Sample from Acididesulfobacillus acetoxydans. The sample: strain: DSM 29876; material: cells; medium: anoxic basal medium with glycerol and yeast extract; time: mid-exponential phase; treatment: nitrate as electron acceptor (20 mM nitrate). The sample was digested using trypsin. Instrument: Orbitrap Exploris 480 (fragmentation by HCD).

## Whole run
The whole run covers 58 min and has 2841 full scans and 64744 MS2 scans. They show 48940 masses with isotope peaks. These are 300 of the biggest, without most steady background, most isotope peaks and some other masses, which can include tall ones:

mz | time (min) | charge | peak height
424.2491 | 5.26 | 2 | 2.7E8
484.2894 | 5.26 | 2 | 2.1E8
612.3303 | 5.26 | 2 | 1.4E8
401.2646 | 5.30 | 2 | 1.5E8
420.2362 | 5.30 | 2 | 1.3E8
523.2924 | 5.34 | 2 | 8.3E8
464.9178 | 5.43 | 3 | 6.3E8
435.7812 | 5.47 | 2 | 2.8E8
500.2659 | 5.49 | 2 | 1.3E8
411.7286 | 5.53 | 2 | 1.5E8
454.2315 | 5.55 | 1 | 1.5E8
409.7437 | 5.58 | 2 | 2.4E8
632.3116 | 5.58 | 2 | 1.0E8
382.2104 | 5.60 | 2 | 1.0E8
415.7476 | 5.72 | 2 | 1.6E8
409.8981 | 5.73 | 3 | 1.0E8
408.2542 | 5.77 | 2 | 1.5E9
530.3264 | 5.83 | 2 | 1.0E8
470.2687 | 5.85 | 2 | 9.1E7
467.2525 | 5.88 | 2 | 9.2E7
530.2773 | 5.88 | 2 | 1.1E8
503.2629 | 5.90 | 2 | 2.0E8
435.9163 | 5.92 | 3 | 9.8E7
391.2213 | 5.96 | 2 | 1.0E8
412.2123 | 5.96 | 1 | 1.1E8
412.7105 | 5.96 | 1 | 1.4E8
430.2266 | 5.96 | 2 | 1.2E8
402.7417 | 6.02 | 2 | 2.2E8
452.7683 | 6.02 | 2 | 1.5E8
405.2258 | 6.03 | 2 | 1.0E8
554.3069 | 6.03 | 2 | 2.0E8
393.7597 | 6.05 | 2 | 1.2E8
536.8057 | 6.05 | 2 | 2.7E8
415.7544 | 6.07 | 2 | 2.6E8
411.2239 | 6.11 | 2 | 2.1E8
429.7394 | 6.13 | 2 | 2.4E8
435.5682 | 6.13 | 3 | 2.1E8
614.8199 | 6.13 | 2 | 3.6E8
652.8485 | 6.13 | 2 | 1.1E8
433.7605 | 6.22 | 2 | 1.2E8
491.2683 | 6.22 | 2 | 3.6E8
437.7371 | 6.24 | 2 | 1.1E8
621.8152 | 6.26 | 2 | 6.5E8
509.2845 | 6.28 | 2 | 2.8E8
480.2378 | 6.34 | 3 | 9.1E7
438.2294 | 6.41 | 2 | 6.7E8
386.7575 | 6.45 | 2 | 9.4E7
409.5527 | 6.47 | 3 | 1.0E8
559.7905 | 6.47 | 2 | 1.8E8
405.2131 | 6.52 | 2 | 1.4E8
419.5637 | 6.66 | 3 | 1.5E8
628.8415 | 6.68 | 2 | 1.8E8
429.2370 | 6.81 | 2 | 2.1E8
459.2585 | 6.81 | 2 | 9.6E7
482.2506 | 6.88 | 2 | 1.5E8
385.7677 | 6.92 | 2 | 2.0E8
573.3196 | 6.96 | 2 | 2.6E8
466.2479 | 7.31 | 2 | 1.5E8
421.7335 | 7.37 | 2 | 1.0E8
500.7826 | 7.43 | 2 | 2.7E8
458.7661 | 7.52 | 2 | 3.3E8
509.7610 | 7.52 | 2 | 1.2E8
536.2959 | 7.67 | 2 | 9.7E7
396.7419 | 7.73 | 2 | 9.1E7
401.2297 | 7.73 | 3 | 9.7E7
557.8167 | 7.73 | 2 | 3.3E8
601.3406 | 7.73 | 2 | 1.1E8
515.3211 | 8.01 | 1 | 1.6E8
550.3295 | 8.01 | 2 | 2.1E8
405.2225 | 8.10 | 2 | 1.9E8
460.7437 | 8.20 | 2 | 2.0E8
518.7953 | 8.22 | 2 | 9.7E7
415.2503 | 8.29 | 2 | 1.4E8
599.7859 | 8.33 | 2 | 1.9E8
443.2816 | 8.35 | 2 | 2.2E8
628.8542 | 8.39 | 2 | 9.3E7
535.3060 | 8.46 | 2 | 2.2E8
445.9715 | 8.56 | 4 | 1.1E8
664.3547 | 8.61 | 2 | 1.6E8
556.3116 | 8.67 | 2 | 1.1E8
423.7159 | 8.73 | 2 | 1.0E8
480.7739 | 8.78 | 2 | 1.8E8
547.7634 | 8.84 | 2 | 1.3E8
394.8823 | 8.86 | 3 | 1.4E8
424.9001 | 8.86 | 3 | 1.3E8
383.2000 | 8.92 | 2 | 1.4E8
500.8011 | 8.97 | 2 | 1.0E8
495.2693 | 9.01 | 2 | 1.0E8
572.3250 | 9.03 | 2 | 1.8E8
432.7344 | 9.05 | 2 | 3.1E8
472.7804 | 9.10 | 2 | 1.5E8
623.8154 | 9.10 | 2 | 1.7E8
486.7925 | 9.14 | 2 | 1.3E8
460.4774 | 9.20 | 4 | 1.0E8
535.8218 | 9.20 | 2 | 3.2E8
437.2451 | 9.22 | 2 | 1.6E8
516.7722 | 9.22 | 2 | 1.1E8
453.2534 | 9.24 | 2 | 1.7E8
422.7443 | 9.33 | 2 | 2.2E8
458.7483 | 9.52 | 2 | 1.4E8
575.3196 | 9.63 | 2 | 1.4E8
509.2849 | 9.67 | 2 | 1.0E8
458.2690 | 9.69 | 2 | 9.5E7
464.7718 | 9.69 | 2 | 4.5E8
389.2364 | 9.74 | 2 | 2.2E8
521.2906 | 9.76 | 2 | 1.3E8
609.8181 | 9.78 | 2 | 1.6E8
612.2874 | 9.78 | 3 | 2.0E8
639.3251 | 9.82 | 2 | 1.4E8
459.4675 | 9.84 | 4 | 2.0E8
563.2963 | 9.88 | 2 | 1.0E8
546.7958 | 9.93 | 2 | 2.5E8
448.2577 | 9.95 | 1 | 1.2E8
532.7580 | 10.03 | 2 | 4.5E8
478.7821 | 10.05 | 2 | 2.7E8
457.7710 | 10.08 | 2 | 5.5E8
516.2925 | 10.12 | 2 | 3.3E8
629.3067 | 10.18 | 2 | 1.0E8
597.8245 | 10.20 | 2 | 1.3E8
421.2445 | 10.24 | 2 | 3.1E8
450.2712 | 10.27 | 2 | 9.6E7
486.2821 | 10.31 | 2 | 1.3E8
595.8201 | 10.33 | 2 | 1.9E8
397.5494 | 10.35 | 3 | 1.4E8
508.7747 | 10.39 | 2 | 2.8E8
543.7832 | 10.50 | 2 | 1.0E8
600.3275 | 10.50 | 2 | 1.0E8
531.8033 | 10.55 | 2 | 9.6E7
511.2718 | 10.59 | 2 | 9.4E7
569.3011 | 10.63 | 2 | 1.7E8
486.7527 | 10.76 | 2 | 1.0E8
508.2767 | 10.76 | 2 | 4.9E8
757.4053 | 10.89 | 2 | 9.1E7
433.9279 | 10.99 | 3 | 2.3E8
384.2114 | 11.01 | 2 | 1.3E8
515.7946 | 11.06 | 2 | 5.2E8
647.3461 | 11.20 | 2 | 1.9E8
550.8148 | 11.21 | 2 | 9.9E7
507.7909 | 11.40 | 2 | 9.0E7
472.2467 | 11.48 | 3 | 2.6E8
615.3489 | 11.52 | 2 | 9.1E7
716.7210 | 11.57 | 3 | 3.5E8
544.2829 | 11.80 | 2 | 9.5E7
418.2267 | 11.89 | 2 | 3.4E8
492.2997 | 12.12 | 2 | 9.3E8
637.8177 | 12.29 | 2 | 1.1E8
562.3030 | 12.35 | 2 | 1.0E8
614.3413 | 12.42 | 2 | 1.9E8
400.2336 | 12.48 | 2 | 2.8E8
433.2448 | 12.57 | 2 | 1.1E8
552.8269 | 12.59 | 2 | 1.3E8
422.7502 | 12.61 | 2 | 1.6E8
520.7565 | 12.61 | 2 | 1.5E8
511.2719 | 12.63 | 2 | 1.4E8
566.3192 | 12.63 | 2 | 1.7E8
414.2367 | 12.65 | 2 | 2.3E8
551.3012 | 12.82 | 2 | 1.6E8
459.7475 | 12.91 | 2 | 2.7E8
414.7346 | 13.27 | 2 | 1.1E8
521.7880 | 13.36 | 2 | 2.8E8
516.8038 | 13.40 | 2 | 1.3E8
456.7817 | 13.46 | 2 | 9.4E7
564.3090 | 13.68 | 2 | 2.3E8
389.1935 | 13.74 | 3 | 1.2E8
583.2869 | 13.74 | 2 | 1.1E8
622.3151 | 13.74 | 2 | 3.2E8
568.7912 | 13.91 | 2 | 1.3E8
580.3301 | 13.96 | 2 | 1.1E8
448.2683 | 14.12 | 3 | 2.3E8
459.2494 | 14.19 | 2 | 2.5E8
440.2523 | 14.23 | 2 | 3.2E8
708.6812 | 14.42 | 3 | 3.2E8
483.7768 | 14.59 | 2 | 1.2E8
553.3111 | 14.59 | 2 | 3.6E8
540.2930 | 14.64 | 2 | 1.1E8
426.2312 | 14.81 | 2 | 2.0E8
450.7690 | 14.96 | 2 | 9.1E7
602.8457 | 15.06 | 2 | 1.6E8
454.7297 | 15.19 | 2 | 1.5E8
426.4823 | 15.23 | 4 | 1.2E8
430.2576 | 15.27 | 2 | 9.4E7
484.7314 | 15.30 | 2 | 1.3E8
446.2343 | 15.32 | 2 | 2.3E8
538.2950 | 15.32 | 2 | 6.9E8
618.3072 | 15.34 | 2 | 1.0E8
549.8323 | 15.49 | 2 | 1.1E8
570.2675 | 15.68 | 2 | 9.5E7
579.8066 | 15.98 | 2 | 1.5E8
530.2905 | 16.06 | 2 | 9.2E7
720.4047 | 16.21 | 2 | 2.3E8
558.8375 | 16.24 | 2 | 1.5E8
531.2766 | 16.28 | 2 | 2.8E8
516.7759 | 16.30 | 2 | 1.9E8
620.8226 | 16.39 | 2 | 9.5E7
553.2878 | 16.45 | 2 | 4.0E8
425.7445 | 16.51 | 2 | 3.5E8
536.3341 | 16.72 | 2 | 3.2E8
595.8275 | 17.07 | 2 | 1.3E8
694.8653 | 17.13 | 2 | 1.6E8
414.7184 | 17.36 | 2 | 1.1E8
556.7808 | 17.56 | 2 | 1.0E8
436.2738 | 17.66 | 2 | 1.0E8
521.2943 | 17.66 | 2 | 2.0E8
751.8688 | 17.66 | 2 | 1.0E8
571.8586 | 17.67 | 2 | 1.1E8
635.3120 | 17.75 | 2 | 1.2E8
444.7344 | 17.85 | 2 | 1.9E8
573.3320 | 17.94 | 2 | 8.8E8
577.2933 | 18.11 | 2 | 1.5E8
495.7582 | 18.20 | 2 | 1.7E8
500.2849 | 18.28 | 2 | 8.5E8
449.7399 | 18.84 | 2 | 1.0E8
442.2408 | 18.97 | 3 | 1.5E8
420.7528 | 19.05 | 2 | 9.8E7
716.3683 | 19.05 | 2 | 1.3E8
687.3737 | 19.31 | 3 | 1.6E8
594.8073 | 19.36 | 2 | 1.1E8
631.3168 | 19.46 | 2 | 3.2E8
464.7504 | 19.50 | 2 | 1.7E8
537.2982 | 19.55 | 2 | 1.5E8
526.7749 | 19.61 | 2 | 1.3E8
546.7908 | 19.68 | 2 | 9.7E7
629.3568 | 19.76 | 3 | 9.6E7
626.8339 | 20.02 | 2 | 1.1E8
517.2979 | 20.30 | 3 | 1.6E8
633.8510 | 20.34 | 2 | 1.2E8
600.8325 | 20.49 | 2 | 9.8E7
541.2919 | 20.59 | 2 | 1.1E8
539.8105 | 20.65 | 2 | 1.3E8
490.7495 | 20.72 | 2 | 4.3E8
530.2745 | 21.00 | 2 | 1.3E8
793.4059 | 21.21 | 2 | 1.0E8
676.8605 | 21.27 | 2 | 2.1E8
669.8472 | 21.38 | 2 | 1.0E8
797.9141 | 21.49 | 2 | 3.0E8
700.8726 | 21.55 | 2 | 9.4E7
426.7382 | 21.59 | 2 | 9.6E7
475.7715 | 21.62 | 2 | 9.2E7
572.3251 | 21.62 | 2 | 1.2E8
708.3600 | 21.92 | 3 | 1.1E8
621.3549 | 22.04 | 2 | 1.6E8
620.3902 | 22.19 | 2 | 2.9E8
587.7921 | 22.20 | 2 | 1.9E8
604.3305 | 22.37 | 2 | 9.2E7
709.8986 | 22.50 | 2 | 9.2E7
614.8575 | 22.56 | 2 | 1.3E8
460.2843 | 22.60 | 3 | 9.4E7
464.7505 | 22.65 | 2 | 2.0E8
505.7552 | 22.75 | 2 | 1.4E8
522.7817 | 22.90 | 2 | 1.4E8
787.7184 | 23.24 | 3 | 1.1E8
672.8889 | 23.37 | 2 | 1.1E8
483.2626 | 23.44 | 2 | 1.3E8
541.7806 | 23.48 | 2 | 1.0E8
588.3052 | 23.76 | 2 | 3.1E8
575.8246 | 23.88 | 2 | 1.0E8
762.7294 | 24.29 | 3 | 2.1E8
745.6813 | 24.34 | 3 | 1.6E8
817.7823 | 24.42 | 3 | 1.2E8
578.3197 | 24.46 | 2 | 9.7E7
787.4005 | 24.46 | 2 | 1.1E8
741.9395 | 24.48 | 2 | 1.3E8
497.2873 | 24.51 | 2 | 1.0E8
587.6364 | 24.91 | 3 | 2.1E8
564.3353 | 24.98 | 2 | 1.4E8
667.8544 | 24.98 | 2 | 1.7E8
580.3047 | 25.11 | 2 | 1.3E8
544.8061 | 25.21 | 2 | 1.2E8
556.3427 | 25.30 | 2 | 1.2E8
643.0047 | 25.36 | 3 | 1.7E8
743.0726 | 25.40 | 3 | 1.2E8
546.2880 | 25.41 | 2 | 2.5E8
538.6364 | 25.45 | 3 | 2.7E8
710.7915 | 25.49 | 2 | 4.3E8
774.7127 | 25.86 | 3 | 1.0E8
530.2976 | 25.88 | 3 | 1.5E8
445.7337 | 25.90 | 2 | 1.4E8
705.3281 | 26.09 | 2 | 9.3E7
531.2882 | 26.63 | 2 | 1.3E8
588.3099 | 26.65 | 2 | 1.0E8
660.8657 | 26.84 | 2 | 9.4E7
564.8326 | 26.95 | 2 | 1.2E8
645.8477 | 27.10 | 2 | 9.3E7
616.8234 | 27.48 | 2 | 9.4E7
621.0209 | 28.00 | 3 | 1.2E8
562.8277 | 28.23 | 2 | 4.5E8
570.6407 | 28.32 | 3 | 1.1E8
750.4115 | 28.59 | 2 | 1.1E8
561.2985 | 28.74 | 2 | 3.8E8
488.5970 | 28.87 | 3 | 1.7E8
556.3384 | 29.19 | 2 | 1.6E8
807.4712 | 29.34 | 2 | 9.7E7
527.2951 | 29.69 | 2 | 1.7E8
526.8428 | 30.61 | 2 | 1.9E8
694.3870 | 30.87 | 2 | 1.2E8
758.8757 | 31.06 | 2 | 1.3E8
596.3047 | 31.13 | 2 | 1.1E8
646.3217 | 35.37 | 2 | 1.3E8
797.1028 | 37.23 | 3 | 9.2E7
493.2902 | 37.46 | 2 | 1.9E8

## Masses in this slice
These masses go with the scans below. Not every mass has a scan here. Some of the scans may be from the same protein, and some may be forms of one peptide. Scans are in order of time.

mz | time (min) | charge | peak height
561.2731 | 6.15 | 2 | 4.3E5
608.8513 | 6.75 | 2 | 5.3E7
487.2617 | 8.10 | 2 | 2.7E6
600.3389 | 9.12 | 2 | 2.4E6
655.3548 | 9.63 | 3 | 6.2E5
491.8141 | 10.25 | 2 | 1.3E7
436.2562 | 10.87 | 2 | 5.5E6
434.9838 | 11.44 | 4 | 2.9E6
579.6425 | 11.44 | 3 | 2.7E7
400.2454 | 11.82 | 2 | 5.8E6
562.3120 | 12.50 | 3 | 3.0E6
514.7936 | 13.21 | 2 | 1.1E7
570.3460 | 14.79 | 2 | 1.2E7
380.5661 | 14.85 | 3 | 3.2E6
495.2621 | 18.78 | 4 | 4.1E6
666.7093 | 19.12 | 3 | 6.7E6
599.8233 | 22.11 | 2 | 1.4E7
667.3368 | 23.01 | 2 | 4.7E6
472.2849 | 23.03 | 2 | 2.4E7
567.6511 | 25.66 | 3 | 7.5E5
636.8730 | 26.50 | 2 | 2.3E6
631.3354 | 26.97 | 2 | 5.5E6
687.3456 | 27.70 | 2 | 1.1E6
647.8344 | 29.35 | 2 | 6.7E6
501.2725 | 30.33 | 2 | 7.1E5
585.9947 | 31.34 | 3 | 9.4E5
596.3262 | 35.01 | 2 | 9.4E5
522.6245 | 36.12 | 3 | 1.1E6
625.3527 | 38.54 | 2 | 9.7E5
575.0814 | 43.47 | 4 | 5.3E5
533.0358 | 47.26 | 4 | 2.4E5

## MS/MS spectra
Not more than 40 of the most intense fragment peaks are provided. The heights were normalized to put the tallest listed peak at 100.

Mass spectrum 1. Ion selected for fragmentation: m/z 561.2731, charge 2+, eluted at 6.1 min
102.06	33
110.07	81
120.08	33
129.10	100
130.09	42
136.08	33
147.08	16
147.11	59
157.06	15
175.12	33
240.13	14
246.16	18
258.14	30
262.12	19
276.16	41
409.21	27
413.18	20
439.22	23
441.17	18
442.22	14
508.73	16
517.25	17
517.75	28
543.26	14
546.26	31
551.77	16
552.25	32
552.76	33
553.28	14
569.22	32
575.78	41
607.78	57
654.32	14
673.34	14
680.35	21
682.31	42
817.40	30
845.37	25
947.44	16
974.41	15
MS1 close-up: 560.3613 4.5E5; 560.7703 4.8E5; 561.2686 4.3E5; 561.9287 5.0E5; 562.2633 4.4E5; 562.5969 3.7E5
Peptide call: SSEHQLYEK as its M+1 isotope (prob. 99%)
Identified fragments:
* 102.06 = immonium E
* 110.07 = immonium H
* 130.09 = y1-NH3
* 136.08 = immonium Y
* 147.08 = a2
* 147.11 = y1
* 157.06 = b2-H2O
* 258.14 = y2-H2O
* 276.16 = y2
* 409.21 = y6(2+)
* 439.22 = y3
* 441.17 = b4
* 508.73 = y8-NH3(2+)
* 517.25 = y8(2+)
* 517.75 = y8(2+)+i
* 551.77 = precursor-H2O(2+)
* 552.25 = precursor-NH3(2+)
* 552.76 = precursor-NH3(2+)+i
* 569.22 = b5
* 680.35 = y5
* 682.31 = b6
* 817.40 = y6
* 845.37 = b7
* 974.41 = b8

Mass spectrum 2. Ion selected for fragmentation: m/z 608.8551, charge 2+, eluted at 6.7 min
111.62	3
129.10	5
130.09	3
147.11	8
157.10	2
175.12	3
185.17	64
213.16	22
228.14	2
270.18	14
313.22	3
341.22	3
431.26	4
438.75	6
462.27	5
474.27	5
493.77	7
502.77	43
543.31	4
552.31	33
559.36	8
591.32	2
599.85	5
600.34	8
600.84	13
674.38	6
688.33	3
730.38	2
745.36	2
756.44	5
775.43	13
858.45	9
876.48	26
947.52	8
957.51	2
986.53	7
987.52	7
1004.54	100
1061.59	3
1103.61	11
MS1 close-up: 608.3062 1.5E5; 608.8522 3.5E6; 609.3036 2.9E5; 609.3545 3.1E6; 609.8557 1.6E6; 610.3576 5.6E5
Peptide call: IVGATTDKNGLK (prob. 99%)
Identified fragments:
* 129.10 = y1-H2O
* 130.09 = y1-NH3
* 147.11 = y1
* 157.10 = int. VG
* 185.17 = a2
* 213.16 = b2
* 228.14 = int. VGA
* 270.18 = b3
* 313.22 = a4
* 341.22 = b4
* 431.26 = y4
* 438.75 = y8(2+)
* 474.27 = y9(2+)
* 493.77 = y10-H2O(2+)
* 502.77 = y10(2+)
* 543.31 = y11-H2O(2+)
* 552.31 = y11(2+)
* 559.36 = y5
* 599.85 = precursor-H2O(2+)
* 600.34 = precursor-NH3(2+)
* 674.38 = y6
* 775.43 = y7
* 876.48 = y8
* 947.52 = y9
* 957.51 = b10
* 986.53 = y10-H2O
* 987.52 = y10-NH3
* 1004.54 = y10
* 1103.61 = y11

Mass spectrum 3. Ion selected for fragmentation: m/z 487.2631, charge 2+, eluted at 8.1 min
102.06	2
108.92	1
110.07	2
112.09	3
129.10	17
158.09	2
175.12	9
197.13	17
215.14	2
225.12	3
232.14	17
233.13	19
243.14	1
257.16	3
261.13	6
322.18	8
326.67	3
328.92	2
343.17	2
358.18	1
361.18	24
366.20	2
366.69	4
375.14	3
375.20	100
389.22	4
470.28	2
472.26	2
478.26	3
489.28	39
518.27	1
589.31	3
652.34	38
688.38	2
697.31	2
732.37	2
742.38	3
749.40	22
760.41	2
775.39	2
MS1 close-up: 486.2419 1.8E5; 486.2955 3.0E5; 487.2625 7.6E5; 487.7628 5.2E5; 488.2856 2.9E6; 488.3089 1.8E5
Peptide call: (pyro)-ELPYKEGR (prob. 75%)
Identified fragments:
* 102.06 = immonium E
* 112.09 = immonium R-NH3
* 158.09 = y1-NH3
* 175.12 = y1
* 197.13 = a2
* 225.12 = b2
* 232.14 = y2
* 233.13 = int. PY-CO
* 261.13 = int. PY
* 322.18 = b3
* 326.67 = y5(2+)
* 343.17 = y3-H2O
* 361.18 = y3
* 366.20 = y6-H2O(2+)
* 366.69 = y6-NH3(2+)
* 375.20 = y6(2+)
* 472.26 = y4-NH3
* 478.26 = precursor-H2O(2+)
* 489.28 = y4
* 518.27 = int. PYKE
* 652.34 = y5
* 732.37 = y6-NH3
* 742.38 = b6
* 749.40 = y6

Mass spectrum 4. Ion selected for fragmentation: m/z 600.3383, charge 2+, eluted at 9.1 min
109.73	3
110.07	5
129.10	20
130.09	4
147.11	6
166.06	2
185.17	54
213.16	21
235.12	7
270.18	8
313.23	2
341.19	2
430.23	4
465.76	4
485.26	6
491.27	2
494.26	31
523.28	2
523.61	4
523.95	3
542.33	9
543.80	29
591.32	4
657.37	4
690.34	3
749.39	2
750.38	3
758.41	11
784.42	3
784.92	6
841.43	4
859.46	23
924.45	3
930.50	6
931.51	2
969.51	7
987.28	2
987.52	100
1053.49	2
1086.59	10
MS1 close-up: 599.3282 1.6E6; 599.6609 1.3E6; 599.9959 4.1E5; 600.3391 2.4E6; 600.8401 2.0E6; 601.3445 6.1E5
Compared with scan 2, the neutral mass is about 17.03 Da lighter. The peaks in common include that scan's b2, b3 and y1. Moved by the same mass, divided by the ion's charge: that scan's y5 to 542.33, y7 to 758.41, y8 to 859.46, y8(2+) to 430.23, y9 to 930.50.
Peptide call: IVGATTDKN(-nh3)GLK (prob. 70%)
Identified fragments:
* 129.10 = y1-H2O
* 130.09 = y1-NH3
* 147.11 = y1
* 185.17 = a2
* 213.16 = b2
* 270.18 = b3
* 430.23 = y8(2+)
* 485.26 = y10-H2O(2+)
* 494.26 = y10(2+)
* 542.33 = y5
* 543.80 = y11(2+)
* 758.41 = y7
* 859.46 = y8
* 930.50 = y9
* 969.51 = y10-H2O
* 987.52 = y10
* 1086.59 = y11

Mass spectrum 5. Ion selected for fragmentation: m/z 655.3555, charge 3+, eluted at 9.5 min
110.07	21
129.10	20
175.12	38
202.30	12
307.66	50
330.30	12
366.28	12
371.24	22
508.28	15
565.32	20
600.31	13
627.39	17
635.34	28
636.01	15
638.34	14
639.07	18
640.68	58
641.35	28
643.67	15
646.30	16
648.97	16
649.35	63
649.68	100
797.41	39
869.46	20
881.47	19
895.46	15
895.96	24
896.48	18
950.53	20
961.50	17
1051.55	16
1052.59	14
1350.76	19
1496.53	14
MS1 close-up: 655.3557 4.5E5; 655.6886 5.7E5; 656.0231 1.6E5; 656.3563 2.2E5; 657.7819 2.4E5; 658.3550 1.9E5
Peptide call: ARDRDTVVTGQSLGHPVR (prob. 90%)
Identified fragments:
* 110.07 = immonium H
* 175.12 = y1
* 307.66 = b5(2+)
* 371.24 = y3
* 565.32 = y5
* 600.31 = b11(2+)
* 649.35 = precursor-H2O(3+)
* 649.68 = precursor-NH3(3+)
* 797.41 = b15(2+)
* 895.46 = b17(2+)
* 895.96 = b17(2+)+i
* 950.53 = y9
* 1051.55 = y10
* 1350.76 = y13

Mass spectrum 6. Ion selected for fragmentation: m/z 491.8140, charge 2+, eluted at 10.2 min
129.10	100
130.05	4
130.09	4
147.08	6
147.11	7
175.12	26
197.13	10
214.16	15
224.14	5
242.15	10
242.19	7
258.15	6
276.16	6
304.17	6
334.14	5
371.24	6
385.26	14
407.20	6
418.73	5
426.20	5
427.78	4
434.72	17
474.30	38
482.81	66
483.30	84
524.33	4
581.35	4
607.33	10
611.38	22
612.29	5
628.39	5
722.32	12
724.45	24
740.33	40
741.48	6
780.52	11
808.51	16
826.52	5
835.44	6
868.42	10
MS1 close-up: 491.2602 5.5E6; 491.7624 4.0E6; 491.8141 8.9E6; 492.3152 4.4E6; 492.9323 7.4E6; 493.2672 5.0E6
Peptide call: QLISRPLR (prob. 99%)
Identified fragments:
* 175.12 = y1
* 214.16 = a2
* 224.14 = b2-H2O
* 242.15 = b2
* 371.24 = y6(2+)
* 385.26 = y3
* 427.78 = y7(2+)
* 482.81 = precursor-H2O(2+)
* 483.30 = precursor-NH3(2+)
* 524.33 = y4-NH3
* 581.35 = b5-NH3
* 628.39 = y5
* 724.45 = y6-NH3
* 741.48 = y6
* 808.51 = b7

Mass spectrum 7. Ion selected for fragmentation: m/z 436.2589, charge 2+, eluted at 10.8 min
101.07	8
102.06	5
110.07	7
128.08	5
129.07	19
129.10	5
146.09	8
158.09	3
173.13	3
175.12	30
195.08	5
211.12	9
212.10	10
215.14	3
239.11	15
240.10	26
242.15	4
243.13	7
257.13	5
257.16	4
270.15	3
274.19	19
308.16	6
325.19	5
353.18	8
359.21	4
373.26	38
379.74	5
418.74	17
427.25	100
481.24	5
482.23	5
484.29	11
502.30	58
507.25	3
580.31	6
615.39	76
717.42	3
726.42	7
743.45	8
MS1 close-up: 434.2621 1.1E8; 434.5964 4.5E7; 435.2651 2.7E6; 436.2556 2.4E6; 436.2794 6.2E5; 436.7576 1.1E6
Peptide call: QQLEVVR (prob. 99%)
Identified fragments:
* 101.07 = a1
* 102.06 = immonium E
* 158.09 = y1-NH3
* 175.12 = y1
* 215.14 = int. LE-CO
* 239.11 = b2-H2O
* 240.10 = b2-NH3
* 242.15 = int. QL
* 243.13 = int. LE
* 257.13 = b2
* 257.16 = y2-NH3
* 274.19 = y2
* 353.18 = b3-NH3
* 373.26 = y3
* 427.25 = precursor-H2O(2+)
* 481.24 = b4-H2O
* 482.23 = b4-NH3
* 484.29 = y4-H2O
* 502.30 = y4
* 580.31 = b5-H2O
* 615.39 = y5
* 726.42 = y6-NH3
* 743.45 = y6

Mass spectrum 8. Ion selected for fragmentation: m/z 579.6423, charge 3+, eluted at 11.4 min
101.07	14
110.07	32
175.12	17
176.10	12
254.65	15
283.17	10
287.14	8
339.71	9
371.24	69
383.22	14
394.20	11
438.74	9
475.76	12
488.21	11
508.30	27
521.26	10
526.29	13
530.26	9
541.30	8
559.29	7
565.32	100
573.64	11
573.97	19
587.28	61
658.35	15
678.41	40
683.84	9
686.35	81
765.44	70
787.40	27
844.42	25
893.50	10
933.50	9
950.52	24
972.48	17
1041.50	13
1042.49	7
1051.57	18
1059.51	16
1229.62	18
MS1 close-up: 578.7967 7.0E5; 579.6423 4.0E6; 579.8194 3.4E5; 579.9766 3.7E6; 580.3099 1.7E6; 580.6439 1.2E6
Compared with scan 5, the neutral mass is about 227.14 Da lighter. Recurring here: scan 5's y1, y3, y5, y9 and y10. Moved by the same mass, divided by the ion's charge: scan 5's b15(2+) to 683.84 (b13(2+) here).
Peptide call: DRDTVVTGQSLGHPVR (prob. 99%)
Identified fragments:
* 101.07 = immonium Q
* 110.07 = immonium H
* 175.12 = y1
* 254.65 = y4(2+)
* 283.17 = y5(2+)
* 287.14 = int. TGQ
* 339.71 = y6(2+)
* 371.24 = y3
* 383.22 = y7(2+)
* 394.20 = b7(2+)
* 438.74 = y8-NH3(2+)
* 475.76 = y9(2+)
* 488.21 = b4
* 508.30 = y4
* 521.26 = b10-H2O(2+)
* 526.29 = y10(2+)
* 530.26 = b10(2+)
* 541.30 = y15(3+)
* 559.29 = a5
* 565.32 = y5
* 573.64 = precursor-H2O(3+)
* 573.97 = precursor-NH3(3+)
* 587.28 = b5
* 658.35 = a6
* 678.41 = y6
* 683.84 = b13(2+)
* 686.35 = b6
* 765.44 = y7
* 787.40 = b7
* 844.42 = b8
* 893.50 = y8
* 933.50 = y9-NH3
* 950.52 = y9
* 972.48 = b9
* 1041.50 = b10-H2O
* 1042.49 = b10-NH3
* 1051.57 = y10
* 1059.51 = b10
* 1229.62 = b12

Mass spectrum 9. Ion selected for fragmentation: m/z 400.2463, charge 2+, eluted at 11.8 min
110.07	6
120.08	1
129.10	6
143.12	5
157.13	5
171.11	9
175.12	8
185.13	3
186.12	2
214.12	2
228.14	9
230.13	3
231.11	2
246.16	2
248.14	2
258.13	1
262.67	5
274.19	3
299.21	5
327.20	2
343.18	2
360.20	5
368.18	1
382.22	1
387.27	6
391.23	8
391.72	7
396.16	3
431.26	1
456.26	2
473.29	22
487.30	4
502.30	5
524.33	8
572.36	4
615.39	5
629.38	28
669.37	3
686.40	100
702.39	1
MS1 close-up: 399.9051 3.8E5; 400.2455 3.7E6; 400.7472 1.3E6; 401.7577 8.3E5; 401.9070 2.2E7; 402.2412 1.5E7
Peptide call: IGGVLNAR (prob. 99%)
Identified fragments:
* 143.12 = a2
* 171.11 = b2
* 175.12 = y1
* 214.12 = int. GGV
* 228.14 = b3
* 246.16 = y2
* 299.21 = a4
* 327.20 = b4
* 343.18 = y3-NH3
* 360.20 = y3
* 456.26 = y4-NH3
* 473.29 = y4
* 572.36 = y5
* 629.38 = y6
* 669.37 = y7-NH3
* 686.40 = y7

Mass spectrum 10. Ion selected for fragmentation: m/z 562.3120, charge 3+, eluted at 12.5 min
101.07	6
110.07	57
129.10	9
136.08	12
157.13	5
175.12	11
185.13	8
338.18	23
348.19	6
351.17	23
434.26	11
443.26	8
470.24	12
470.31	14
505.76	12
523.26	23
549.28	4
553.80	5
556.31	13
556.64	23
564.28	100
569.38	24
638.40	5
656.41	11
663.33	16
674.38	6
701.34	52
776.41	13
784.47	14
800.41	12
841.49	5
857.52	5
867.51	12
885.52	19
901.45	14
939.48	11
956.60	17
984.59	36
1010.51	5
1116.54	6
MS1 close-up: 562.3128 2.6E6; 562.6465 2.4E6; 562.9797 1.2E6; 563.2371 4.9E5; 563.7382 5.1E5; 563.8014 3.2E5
Peptide call: RTVLVSQTVHPEYR (prob. 99%)
Identified fragments:
* 101.07 = immonium Q
* 110.07 = immonium H
* 136.08 = immonium Y
* 175.12 = y1
* 338.18 = y2
* 351.17 = y5(2+)
* 434.26 = b8-H2O(2+)
* 443.26 = b8(2+)
* 470.31 = b4
* 556.31 = precursor-H2O(3+)
* 556.64 = precursor-NH3(3+)
* 564.28 = y4
* 569.38 = b5
* 638.40 = b6-H2O
* 656.41 = b6
* 674.38 = b12(2+)
* 701.34 = y5
* 784.47 = b7
* 800.41 = y6
* 857.52 = a8
* 867.51 = b8-H2O
* 885.52 = b8
* 901.45 = y7
* 956.60 = a9
* 984.59 = b9
Probably co-isolated: IAYINKMDR/2 at m/z 562.30, with b2 185.13, b3 348.19, y4 549.28, y5 663.33, y6 776.41, y7 939.48, y8 1010.51

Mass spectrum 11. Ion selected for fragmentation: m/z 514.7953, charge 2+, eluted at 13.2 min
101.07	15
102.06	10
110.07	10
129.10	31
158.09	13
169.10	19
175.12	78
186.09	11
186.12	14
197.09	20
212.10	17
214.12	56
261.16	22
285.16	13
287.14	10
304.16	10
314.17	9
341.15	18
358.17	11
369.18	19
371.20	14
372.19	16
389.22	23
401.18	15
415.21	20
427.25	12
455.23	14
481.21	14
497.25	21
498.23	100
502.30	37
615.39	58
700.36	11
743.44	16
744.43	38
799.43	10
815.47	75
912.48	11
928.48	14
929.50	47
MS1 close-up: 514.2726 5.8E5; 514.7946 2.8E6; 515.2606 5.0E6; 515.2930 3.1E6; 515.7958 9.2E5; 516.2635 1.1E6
Peptide call: VNAELLQNK (prob. 99%)
Identified fragments:
* 101.07 = immonium Q
* 102.06 = immonium E
* 129.10 = y1-H2O
* 158.09 = int. NA-CO
* 186.09 = int. NA
* 186.12 = a2
* 197.09 = b2-NH3
* 214.12 = b2
* 261.16 = y2
* 285.16 = b3
* 314.17 = int. AEL
* 371.20 = y3-H2O
* 372.19 = y3-NH3
* 389.22 = y3
* 502.30 = y4
* 615.39 = y5
* 744.43 = y6
* 815.47 = y7
* 912.48 = y8-NH3
* 929.50 = y8

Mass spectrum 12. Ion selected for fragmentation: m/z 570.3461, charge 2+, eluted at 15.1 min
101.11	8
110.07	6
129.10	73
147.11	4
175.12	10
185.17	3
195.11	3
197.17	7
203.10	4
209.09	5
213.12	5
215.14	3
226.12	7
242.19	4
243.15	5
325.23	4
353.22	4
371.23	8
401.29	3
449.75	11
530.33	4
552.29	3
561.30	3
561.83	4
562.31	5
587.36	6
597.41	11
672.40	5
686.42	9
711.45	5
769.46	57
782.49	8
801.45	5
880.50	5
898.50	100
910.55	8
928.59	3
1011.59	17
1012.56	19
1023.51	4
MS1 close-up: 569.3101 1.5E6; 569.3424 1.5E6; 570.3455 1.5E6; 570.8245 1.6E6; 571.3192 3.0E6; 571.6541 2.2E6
Peptide call: KIEPAAEIIR (prob. 99%)
Identified fragments:
* 101.11 = a1
* 175.12 = y1
* 242.19 = b2
* 353.22 = b3-H2O
* 371.23 = b3
* 401.29 = y3
* 449.75 = y8(2+)
* 530.33 = y4
* 561.83 = precursor-NH3(2+)
* 769.46 = y7
* 880.50 = y8-H2O
* 898.50 = y8
* 1011.59 = y9

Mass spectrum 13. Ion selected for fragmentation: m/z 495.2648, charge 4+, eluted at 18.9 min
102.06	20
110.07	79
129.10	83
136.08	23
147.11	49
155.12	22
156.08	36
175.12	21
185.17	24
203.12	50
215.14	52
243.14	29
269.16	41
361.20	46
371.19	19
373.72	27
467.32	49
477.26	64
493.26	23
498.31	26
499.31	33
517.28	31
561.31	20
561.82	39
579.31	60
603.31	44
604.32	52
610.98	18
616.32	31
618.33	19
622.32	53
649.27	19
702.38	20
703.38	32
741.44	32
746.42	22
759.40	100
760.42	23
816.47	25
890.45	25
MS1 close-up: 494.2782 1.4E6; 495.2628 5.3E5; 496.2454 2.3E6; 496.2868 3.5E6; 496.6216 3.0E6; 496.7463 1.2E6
Peptide call: LEADGRAKEELEKFGTGK (prob. 60%)
Identified fragments:
* 102.06 = immonium E
* 129.10 = y1-H2O
* 147.11 = y1
* 215.14 = a2
* 243.14 = b2
* 517.28 = y14(3+)
* 579.31 = y16(3+)
* 622.32 = y17(3+)

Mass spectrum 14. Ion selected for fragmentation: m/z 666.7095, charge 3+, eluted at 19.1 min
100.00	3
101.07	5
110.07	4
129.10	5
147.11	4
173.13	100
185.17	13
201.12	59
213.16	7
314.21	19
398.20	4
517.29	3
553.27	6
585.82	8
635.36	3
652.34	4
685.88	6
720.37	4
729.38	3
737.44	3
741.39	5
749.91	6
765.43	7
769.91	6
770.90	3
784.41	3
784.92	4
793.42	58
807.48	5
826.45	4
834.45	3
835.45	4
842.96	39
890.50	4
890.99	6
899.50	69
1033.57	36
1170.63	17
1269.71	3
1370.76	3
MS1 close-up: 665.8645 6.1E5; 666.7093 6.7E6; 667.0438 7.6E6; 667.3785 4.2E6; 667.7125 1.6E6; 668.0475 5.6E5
Peptide call: TVLVSQTVHPEYREVLK (prob. 99%)
Identified fragments:
* 101.07 = immonium Q
* 110.07 = immonium H
* 129.10 = y1-H2O
* 147.11 = y1
* 173.13 = a2
* 185.17 = int. VL-CO
* 201.12 = b2
* 213.16 = int. VL
* 314.21 = b3
* 517.29 = y8(2+)
* 585.82 = y9(2+)
* 635.36 = y10(2+)
* 685.88 = y11(2+)
* 741.39 = y12-NH3(2+)
* 749.91 = y12(2+)
* 784.41 = y13-H2O(2+)
* 784.92 = y13-H2O(2+)+i
* 793.42 = y13(2+)
* 807.48 = y6
* 834.45 = y14-NH3(2+)
* 842.96 = y14(2+)
* 890.50 = y15-H2O(2+)
* 890.99 = y15-NH3(2+)
* 899.50 = y15(2+)
* 1033.57 = y8
* 1170.63 = y9
* 1269.71 = y10

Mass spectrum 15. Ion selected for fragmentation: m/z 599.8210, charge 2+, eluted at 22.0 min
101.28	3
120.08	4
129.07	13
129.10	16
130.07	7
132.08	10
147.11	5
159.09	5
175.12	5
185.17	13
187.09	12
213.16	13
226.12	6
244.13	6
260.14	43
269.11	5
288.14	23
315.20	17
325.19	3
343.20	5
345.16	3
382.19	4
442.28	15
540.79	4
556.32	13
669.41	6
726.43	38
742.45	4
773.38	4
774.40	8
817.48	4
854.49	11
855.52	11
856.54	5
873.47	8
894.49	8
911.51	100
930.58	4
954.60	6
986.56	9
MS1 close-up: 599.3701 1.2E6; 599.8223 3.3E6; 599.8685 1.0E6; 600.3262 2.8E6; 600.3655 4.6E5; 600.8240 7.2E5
Peptide call: TWGQGLNPVAR (prob. 99%)
Identified fragments:
* 159.09 = immonium W
* 175.12 = y1
* 260.14 = a2
* 288.14 = b2
* 325.19 = int. LNP
* 345.16 = b3
* 442.28 = y4
* 540.79 = y10-NH3(2+)
* 556.32 = y5
* 669.41 = y6
* 726.43 = y7
* 854.49 = y8
* 894.49 = y9-NH3
* 911.51 = y9
Probably co-isolated: DKVLNISIPAK/2 at m/z 599.37, with y1 147.11, b2 244.13, y3 315.20, b3 343.20, y7 742.45, y9 954.60

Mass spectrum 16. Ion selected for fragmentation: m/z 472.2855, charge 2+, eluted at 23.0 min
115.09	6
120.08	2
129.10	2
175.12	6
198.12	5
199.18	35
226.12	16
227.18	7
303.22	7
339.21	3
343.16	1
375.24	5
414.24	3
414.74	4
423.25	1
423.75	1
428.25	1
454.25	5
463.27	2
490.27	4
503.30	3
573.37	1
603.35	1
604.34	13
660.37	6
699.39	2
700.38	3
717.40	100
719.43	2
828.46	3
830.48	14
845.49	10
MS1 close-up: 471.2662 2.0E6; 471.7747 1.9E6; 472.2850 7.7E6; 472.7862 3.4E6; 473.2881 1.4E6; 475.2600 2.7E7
Peptide call: IIGGLDLSR (prob. 99%)
Identified fragments:
* 175.12 = y1
* 199.18 = a2
* 227.18 = b2
* 343.16 = int. GGLD
* 375.24 = y3
* 490.27 = y4
* 603.35 = y5
* 660.37 = y6
* 717.40 = y7
* 830.48 = y8

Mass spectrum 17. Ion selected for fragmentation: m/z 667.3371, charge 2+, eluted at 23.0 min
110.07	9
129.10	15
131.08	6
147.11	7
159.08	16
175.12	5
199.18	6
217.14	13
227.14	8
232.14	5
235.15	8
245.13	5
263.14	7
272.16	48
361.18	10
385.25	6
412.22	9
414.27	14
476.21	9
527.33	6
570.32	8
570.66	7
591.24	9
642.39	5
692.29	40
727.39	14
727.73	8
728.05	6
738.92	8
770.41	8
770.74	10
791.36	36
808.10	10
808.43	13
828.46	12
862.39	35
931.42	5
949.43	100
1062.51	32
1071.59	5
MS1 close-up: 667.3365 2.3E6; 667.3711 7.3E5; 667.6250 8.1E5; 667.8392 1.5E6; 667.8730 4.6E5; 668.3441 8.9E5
Peptide call: SALLSAVTDDEGR (prob. 99%)
Identified fragments:
* 131.08 = a2
* 159.08 = b2
* 175.12 = y1
* 232.14 = y2
* 272.16 = b3
* 361.18 = y3
* 385.25 = b4
* 476.21 = y4
* 591.24 = y5
* 642.39 = b7
* 692.29 = y6
* 791.36 = y7
* 862.39 = y8
* 931.42 = y9-H2O
* 949.43 = y9
* 1062.51 = y10

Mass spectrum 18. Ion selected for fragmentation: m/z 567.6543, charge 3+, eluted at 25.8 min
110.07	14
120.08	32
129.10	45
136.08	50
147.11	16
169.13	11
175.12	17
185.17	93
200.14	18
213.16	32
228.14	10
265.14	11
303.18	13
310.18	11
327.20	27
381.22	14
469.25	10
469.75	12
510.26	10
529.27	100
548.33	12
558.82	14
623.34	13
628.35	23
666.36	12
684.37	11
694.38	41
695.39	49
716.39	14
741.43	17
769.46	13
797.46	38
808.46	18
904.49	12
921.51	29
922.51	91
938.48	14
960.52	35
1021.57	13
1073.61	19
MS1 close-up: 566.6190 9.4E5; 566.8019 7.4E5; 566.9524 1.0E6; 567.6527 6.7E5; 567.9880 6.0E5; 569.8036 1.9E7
Peptide call: ERLTPSLYLVPEQR (prob. 99%)
Identified fragments:
* 136.08 = immonium Y
* 175.12 = y1
* 265.14 = y4(2+)
* 303.18 = y2
* 529.27 = y4
* 628.35 = y5
* 666.36 = b6-H2O
* 684.37 = b6
* 741.43 = y6
* 769.46 = a7
* 797.46 = b7
* 904.49 = y7
* 960.52 = b8
* 1073.61 = b9
Probably co-isolated: LVNIAIEAYK/2 at m/z 567.33, with y1 147.11, b2 213.16, y2 310.18, b3 327.20, y3 381.22, y4 510.26, y5 623.34, y6 694.38, y8 921.51

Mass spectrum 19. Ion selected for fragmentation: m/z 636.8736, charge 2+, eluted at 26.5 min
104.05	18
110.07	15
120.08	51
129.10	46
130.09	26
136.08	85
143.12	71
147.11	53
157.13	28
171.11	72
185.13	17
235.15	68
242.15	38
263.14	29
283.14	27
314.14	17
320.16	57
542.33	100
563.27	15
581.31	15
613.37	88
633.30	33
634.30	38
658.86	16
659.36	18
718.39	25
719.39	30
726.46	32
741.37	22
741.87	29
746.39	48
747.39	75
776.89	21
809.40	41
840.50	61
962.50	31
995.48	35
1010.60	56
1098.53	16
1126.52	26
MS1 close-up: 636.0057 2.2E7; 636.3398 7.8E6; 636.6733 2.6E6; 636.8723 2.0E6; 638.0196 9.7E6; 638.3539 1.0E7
Peptide call: VYGLNIAPANIK (prob. 99%)
Identified fragments:
* 129.10 = y1-H2O
* 130.09 = y1-NH3
* 136.08 = immonium Y
* 143.12 = int. GL-CO
* 147.11 = y1
* 157.13 = int. IA-CO
* 171.11 = int. GL
* 185.13 = int. IA
* 235.15 = a2
* 263.14 = b2
* 283.14 = int. PAN
* 320.16 = b3
* 542.33 = y5
* 613.37 = y6
* 726.46 = y7
* 840.50 = y8
* 1010.60 = y10
Probably co-isolated: FYGLRGDWMK/2 at m/z 636.82, with b7 809.40, y8 962.50, b8 995.48, b9 1126.52

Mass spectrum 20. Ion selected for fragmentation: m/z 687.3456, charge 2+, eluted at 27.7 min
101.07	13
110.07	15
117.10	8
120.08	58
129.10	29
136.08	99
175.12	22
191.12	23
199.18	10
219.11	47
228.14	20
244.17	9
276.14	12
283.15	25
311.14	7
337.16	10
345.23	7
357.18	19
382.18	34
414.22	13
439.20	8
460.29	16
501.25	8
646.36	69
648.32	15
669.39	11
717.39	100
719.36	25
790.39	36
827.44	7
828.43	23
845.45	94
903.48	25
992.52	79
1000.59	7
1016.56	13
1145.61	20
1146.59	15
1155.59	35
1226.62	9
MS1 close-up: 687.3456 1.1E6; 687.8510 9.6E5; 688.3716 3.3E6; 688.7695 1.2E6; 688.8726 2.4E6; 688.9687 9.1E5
Peptide call: FAYFQAGETALR (prob. 90%)
Identified fragments:
* 101.07 = immonium Q
* 120.08 = immonium F
* 136.08 = immonium Y
* 175.12 = y1
* 191.12 = a2
* 219.11 = b2
* 276.14 = int. FQ
* 283.15 = int. YF-CO
* 311.14 = int. YF
* 382.18 = b3
* 414.22 = y8-H2O(2+)
* 439.20 = int. YFQ
* 460.29 = y4
* 646.36 = y6
* 717.39 = y7
* 827.44 = y8-H2O
* 828.43 = y8-NH3
* 845.45 = y8
* 992.52 = y9
* 1155.59 = y10
* 1226.62 = y11
Probably co-isolated: VQELLAAGMDVAR/2 at m/z 686.87, with b2 228.14, y3 345.23, b3 357.18, y6 648.32, y7 719.36, y8 790.39, y9 903.48, y10 1016.56, y11 1145.61

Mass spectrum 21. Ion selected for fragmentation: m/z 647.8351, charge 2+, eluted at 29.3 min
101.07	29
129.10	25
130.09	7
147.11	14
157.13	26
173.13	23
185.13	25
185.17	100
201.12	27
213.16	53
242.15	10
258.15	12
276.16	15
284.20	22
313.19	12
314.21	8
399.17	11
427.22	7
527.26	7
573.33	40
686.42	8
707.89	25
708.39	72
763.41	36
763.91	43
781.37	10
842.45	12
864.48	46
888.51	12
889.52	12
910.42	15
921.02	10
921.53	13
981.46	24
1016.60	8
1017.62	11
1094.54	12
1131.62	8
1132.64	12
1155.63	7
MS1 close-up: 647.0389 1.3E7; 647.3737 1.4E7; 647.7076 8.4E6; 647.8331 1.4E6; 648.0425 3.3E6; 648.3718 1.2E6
Peptide call: SLLAEAEEAYAK (prob. 90%)
Identified fragments:
* 129.10 = y1-H2O
* 130.09 = y1-NH3
* 147.11 = y1
* 173.13 = a2
* 201.12 = b2
* 314.21 = b3
* 781.37 = y7
* 910.42 = y8
* 981.46 = y9
* 1094.54 = y10
Probably co-isolated: VLAIQPWDKTTLPSIEK/3 at m/z 647.04, with b2 213.16, y2 276.16, b3 284.20, y5 573.33, y6 686.42, y8 888.51, y9 1016.60

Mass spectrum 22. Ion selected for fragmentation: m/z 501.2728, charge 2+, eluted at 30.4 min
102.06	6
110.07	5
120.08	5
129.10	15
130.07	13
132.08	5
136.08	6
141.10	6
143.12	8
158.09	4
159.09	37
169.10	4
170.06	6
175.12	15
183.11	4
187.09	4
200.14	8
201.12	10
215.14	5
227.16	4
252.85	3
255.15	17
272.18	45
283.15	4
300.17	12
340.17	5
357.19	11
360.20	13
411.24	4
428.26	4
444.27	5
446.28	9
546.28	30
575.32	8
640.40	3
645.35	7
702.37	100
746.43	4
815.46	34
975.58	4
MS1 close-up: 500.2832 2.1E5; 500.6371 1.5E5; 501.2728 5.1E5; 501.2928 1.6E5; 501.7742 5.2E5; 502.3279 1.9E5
Peptide call: WLGVWGAGR (prob. 99%)
Identified fragments:
* 158.09 = y1-NH3
* 159.09 = immonium W
* 175.12 = y1
* 272.18 = a2
* 300.17 = b2
* 357.19 = b3
* 360.20 = y4
* 546.28 = y5
* 645.35 = y6
* 702.37 = y7
* 815.46 = y8

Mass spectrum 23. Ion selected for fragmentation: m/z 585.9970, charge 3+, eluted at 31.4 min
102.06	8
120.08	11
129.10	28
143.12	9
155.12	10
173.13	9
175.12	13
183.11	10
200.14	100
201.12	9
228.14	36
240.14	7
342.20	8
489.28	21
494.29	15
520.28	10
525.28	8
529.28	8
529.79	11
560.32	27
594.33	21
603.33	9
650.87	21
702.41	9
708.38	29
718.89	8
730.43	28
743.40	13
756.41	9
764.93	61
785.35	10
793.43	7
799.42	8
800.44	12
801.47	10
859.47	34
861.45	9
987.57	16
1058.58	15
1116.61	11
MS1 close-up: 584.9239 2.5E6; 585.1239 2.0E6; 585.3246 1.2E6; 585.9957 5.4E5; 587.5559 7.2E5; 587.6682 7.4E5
Peptide call: NILDIAEKEGLAGGSIR (prob. 99%)
Identified fragments:
* 102.06 = immonium E
* 173.13 = int. SI-CO
* 175.12 = y1
* 183.11 = int. SI-H2O
* 200.14 = a2
* 201.12 = int. SI
* 228.14 = b2
* 342.20 = int. ILD
* 489.28 = y5
* 494.29 = y10(2+)
* 560.32 = y6
* 594.33 = y12(2+)
* 650.87 = y13(2+)
* 708.38 = y14(2+)
* 730.43 = y8
* 756.41 = y15-NH3(2+)
* 764.93 = y15(2+)
* 859.47 = y9
* 987.57 = y10
* 1116.61 = y11

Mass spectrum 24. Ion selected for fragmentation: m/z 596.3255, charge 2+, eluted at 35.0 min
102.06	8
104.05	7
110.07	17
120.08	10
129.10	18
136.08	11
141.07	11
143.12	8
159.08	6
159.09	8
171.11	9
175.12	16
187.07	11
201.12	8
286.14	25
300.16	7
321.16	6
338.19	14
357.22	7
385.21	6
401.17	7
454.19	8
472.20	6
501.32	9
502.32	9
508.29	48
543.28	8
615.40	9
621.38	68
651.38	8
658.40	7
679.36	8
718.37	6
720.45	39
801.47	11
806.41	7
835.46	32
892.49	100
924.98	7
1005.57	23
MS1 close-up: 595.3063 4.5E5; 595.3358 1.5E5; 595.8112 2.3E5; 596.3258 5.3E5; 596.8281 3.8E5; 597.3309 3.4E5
Peptide call: ADLGDVLGLYR (prob. 99%)
Identified fragments:
* 136.08 = immonium Y
* 143.12 = int. LG-CO
* 159.08 = a2
* 171.11 = int. LG
* 175.12 = y1
* 187.07 = b2
* 286.14 = int. DLG
* 300.16 = b3
* 321.16 = y2-NH3
* 338.19 = y2
* 401.17 = int. DLGD
* 472.20 = b5
* 508.29 = y4
* 621.38 = y5
* 720.45 = y6
* 892.49 = y8

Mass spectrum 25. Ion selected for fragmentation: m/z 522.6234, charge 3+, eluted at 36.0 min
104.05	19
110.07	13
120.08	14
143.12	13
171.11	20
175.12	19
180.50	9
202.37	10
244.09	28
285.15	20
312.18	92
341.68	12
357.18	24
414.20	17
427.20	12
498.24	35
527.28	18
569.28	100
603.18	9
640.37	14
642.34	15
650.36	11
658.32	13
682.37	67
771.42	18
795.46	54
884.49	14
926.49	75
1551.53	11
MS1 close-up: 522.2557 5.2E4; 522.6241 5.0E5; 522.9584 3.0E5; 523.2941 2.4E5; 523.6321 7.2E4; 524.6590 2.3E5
Peptide call: IGLNEIMLLAADHR (prob. 99%)
Identified fragments:
* 104.05 = immonium M
* 110.07 = immonium H
* 143.12 = a2
* 171.11 = b2
* 175.12 = y1
* 244.09 = int. NE
* 312.18 = y2
* 341.68 = y6(2+)
* 357.18 = int. LNE
* 414.20 = int. GLNE
* 427.20 = y3
* 498.24 = y4
* 527.28 = b5
* 569.28 = y5
* 640.37 = b6
* 682.37 = y6
* 771.42 = b7
* 795.46 = y7
* 884.49 = b8
* 926.49 = y8

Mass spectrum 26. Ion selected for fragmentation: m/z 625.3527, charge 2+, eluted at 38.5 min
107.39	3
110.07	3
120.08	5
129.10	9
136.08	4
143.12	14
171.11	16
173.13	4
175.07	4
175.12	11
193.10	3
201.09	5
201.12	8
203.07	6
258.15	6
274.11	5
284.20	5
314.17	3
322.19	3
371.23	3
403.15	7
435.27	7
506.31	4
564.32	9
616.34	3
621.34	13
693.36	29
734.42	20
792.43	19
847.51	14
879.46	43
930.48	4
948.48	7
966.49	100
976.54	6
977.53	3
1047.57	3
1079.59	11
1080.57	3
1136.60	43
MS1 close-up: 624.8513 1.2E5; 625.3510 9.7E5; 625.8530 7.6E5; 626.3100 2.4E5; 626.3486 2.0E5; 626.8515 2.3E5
Peptide call: IGISSVEELFR (prob. 90%)
Identified fragments:
* 120.08 = immonium F
* 143.12 = a2
* 171.11 = b2
* 173.13 = int. IS-CO
* 175.07 = int. SS
* 175.12 = y1
* 201.12 = int. IS
* 258.15 = int. GIS
* 284.20 = b3
* 322.19 = y2
* 371.23 = b4
* 435.27 = y3
* 564.32 = y4
* 616.34 = precursor-H2O(2+)
* 693.36 = y5
* 792.43 = y6
* 879.46 = y7
* 948.48 = y8-H2O
* 966.49 = y8
* 1079.59 = y9
* 1136.60 = y10
Probably co-isolated: SDAELLDIFAR/2 at m/z 625.33, with b2 203.07, b3 274.11, b4 403.15, y4 506.31, y5 621.34, y6 734.42, y7 847.51, y8 976.54

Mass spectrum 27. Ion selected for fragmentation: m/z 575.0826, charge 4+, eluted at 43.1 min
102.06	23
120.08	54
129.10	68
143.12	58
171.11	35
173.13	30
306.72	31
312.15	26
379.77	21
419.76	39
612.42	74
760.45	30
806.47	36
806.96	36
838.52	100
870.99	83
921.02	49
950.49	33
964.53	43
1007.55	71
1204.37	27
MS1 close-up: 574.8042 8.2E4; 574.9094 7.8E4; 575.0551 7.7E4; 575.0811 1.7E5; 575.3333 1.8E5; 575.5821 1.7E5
Peptide call: IGISSVEELFRDIPEPVRLK (prob. 90%)
Identified fragments:
* 102.06 = immonium E
* 120.08 = immonium F
* 129.10 = y1-H2O
* 143.12 = a2
* 171.11 = b2
* 419.76 = y7(2+)
* 612.42 = y5
* 806.47 = y13(2+)
* 838.52 = y7
* 870.99 = y14(2+)

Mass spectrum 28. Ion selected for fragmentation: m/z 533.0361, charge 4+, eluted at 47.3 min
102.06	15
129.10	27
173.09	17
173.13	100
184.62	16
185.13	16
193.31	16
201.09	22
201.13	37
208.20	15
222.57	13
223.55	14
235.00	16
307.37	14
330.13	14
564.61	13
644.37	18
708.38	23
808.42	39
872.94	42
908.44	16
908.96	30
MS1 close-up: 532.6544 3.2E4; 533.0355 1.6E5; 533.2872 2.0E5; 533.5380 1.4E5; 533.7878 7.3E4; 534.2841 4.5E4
Peptide call: SLLAEAEEAYAKLTAHFHK (prob. 90%)
Identified fragments:
* 102.06 = immonium E
* 129.10 = y1-H2O
* 173.09 = int. TA
* 173.13 = a2
* 185.13 = int. LA
* 201.09 = int. AE
* 201.13 = b2
* 330.13 = int. EAE
* 708.38 = y12(2+)
* 808.42 = y14(2+)
* 872.94 = y15(2+)

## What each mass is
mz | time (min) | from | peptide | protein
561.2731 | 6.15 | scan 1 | SSEHQLYEK as its M+1 isotope | Chaperone protein DnaK (A0A8S0WFC6)
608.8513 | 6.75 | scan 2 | IVGATTDKNGLK | gcvPA
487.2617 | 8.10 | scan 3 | (pyro)-ELPYKEGR (uncertain) | gcvPA, if the peptide is right
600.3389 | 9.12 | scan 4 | IVGATTDKN(-nh3)GLK (uncertain) | gcvPA, if the peptide is right
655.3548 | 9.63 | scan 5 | ARDRDTVVTGQSLGHPVR | Probable nitronate monooxygenase (A0A8S0W9N1)
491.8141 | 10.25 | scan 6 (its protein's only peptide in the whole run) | QLISRPLR | Metallo-beta-lactamase super protein (A0A8S0WPH6) (rests on one peptide)
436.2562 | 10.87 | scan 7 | QQLEVVR | Uncharacterized protein (A0A8S0X0A2)
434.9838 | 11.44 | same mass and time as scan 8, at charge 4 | DRDTVVTGQSLGHPVR | Probable nitronate monooxygenase (A0A8S0W9N1)
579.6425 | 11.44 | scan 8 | DRDTVVTGQSLGHPVR | Probable nitronate monooxygenase (A0A8S0W9N1)
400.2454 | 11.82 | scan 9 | IGGVLNAR | Uncharacterized protein (A0A8S0X0A2)
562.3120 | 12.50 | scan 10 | RTVLVSQTVHPEYR | gcvPA
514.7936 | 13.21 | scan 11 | VNAELLQNK | gcvPA
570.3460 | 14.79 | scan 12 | KIEPAAEIIR | Probable nitronate monooxygenase (A0A8S0W9N1)
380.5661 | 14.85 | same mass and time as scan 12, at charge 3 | KIEPAAEIIR | Probable nitronate monooxygenase (A0A8S0W9N1)
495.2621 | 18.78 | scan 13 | LEADGRAKEELEKFGTGK (uncertain) | Probable nitronate monooxygenase (A0A8S0W9N1), if the peptide is right
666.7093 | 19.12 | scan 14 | TVLVSQTVHPEYREVLK | gcvPA
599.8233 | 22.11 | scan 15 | TWGQGLNPVAR | Uncharacterized protein (A0A8S0X0A2)
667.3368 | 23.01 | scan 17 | SALLSAVTDDEGR | Uncharacterized protein (A0A8S0X0A2)
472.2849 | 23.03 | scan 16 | IIGGLDLSR | gcvPA
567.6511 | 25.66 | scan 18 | ERLTPSLYLVPEQR | Uncharacterized protein (A0A8S0X0A2)
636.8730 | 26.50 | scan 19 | VYGLNIAPANIK | Glycine betaine/carnitine/choline-binding protein OpuCC (A0A8S0X4S2)
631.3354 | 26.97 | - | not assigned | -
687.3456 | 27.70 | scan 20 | FAYFQAGETALR | Uncharacterized protein (A0A8S0X0A2)
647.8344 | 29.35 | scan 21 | SLLAEAEEAYAK | Probable nitronate monooxygenase (A0A8S0W9N1)
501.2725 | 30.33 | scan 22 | WLGVWGAGR | Purine nucleoside phosphorylase (A0A8S0Y068)
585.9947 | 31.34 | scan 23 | NILDIAEKEGLAGGSIR | Chaperone protein DnaK (A0A8S0WFC6)
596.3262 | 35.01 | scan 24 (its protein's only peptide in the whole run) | ADLGDVLGLYR | Gcn5-related N-acetyltransferase (GNAT) domain protein (A0A8S0XCD8) (rests on one peptide)
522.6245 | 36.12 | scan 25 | IGLNEIMLLAADHR | Uncharacterized protein (A0A8S0W9T6)
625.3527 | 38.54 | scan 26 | IGISSVEELFR | gcvPA
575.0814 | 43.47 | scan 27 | IGISSVEELFRDIPEPVRLK | gcvPA
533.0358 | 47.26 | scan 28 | SLLAEAEEAYAKLTAHFHK | Probable nitronate monooxygenase (A0A8S0W9N1)

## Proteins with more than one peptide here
- Scans 1 and 23: 2 peptides of Chaperone protein DnaK (DEACI_1565, A0A8S0WFC6). These scans cover residues 379-395 and 462-470 of its 495 residues.
- Scans 2, 10, 11, 14, 16, 26 and 27: 7 peptides of Probable glycine dehydrogenase (decarboxylating) subunit 1 (gcvPA, A0A8S0WHQ8). These scans cover residues 15-34, 151-168, 290-301 and 393-410 of its 443 residues. Scans 3 and 4 may belong here too.
- Scans 5, 8, 12, 21 and 28: 5 peptides of Probable nitronate monooxygenase (DEACI_0862, A0A8S0W9N1). These scans cover residues 222-239 and 295-323 of its 323 residues. Scan 13 may belong here too.
- Scans 7, 9, 15, 17, 18 and 20: 6 peptides of Uncharacterized protein (DEACI_0346, A0A8S0X0A2). These scans cover residues 38-49, 101-108, 114-127, 145-162 and 334-346 of its 402 residues.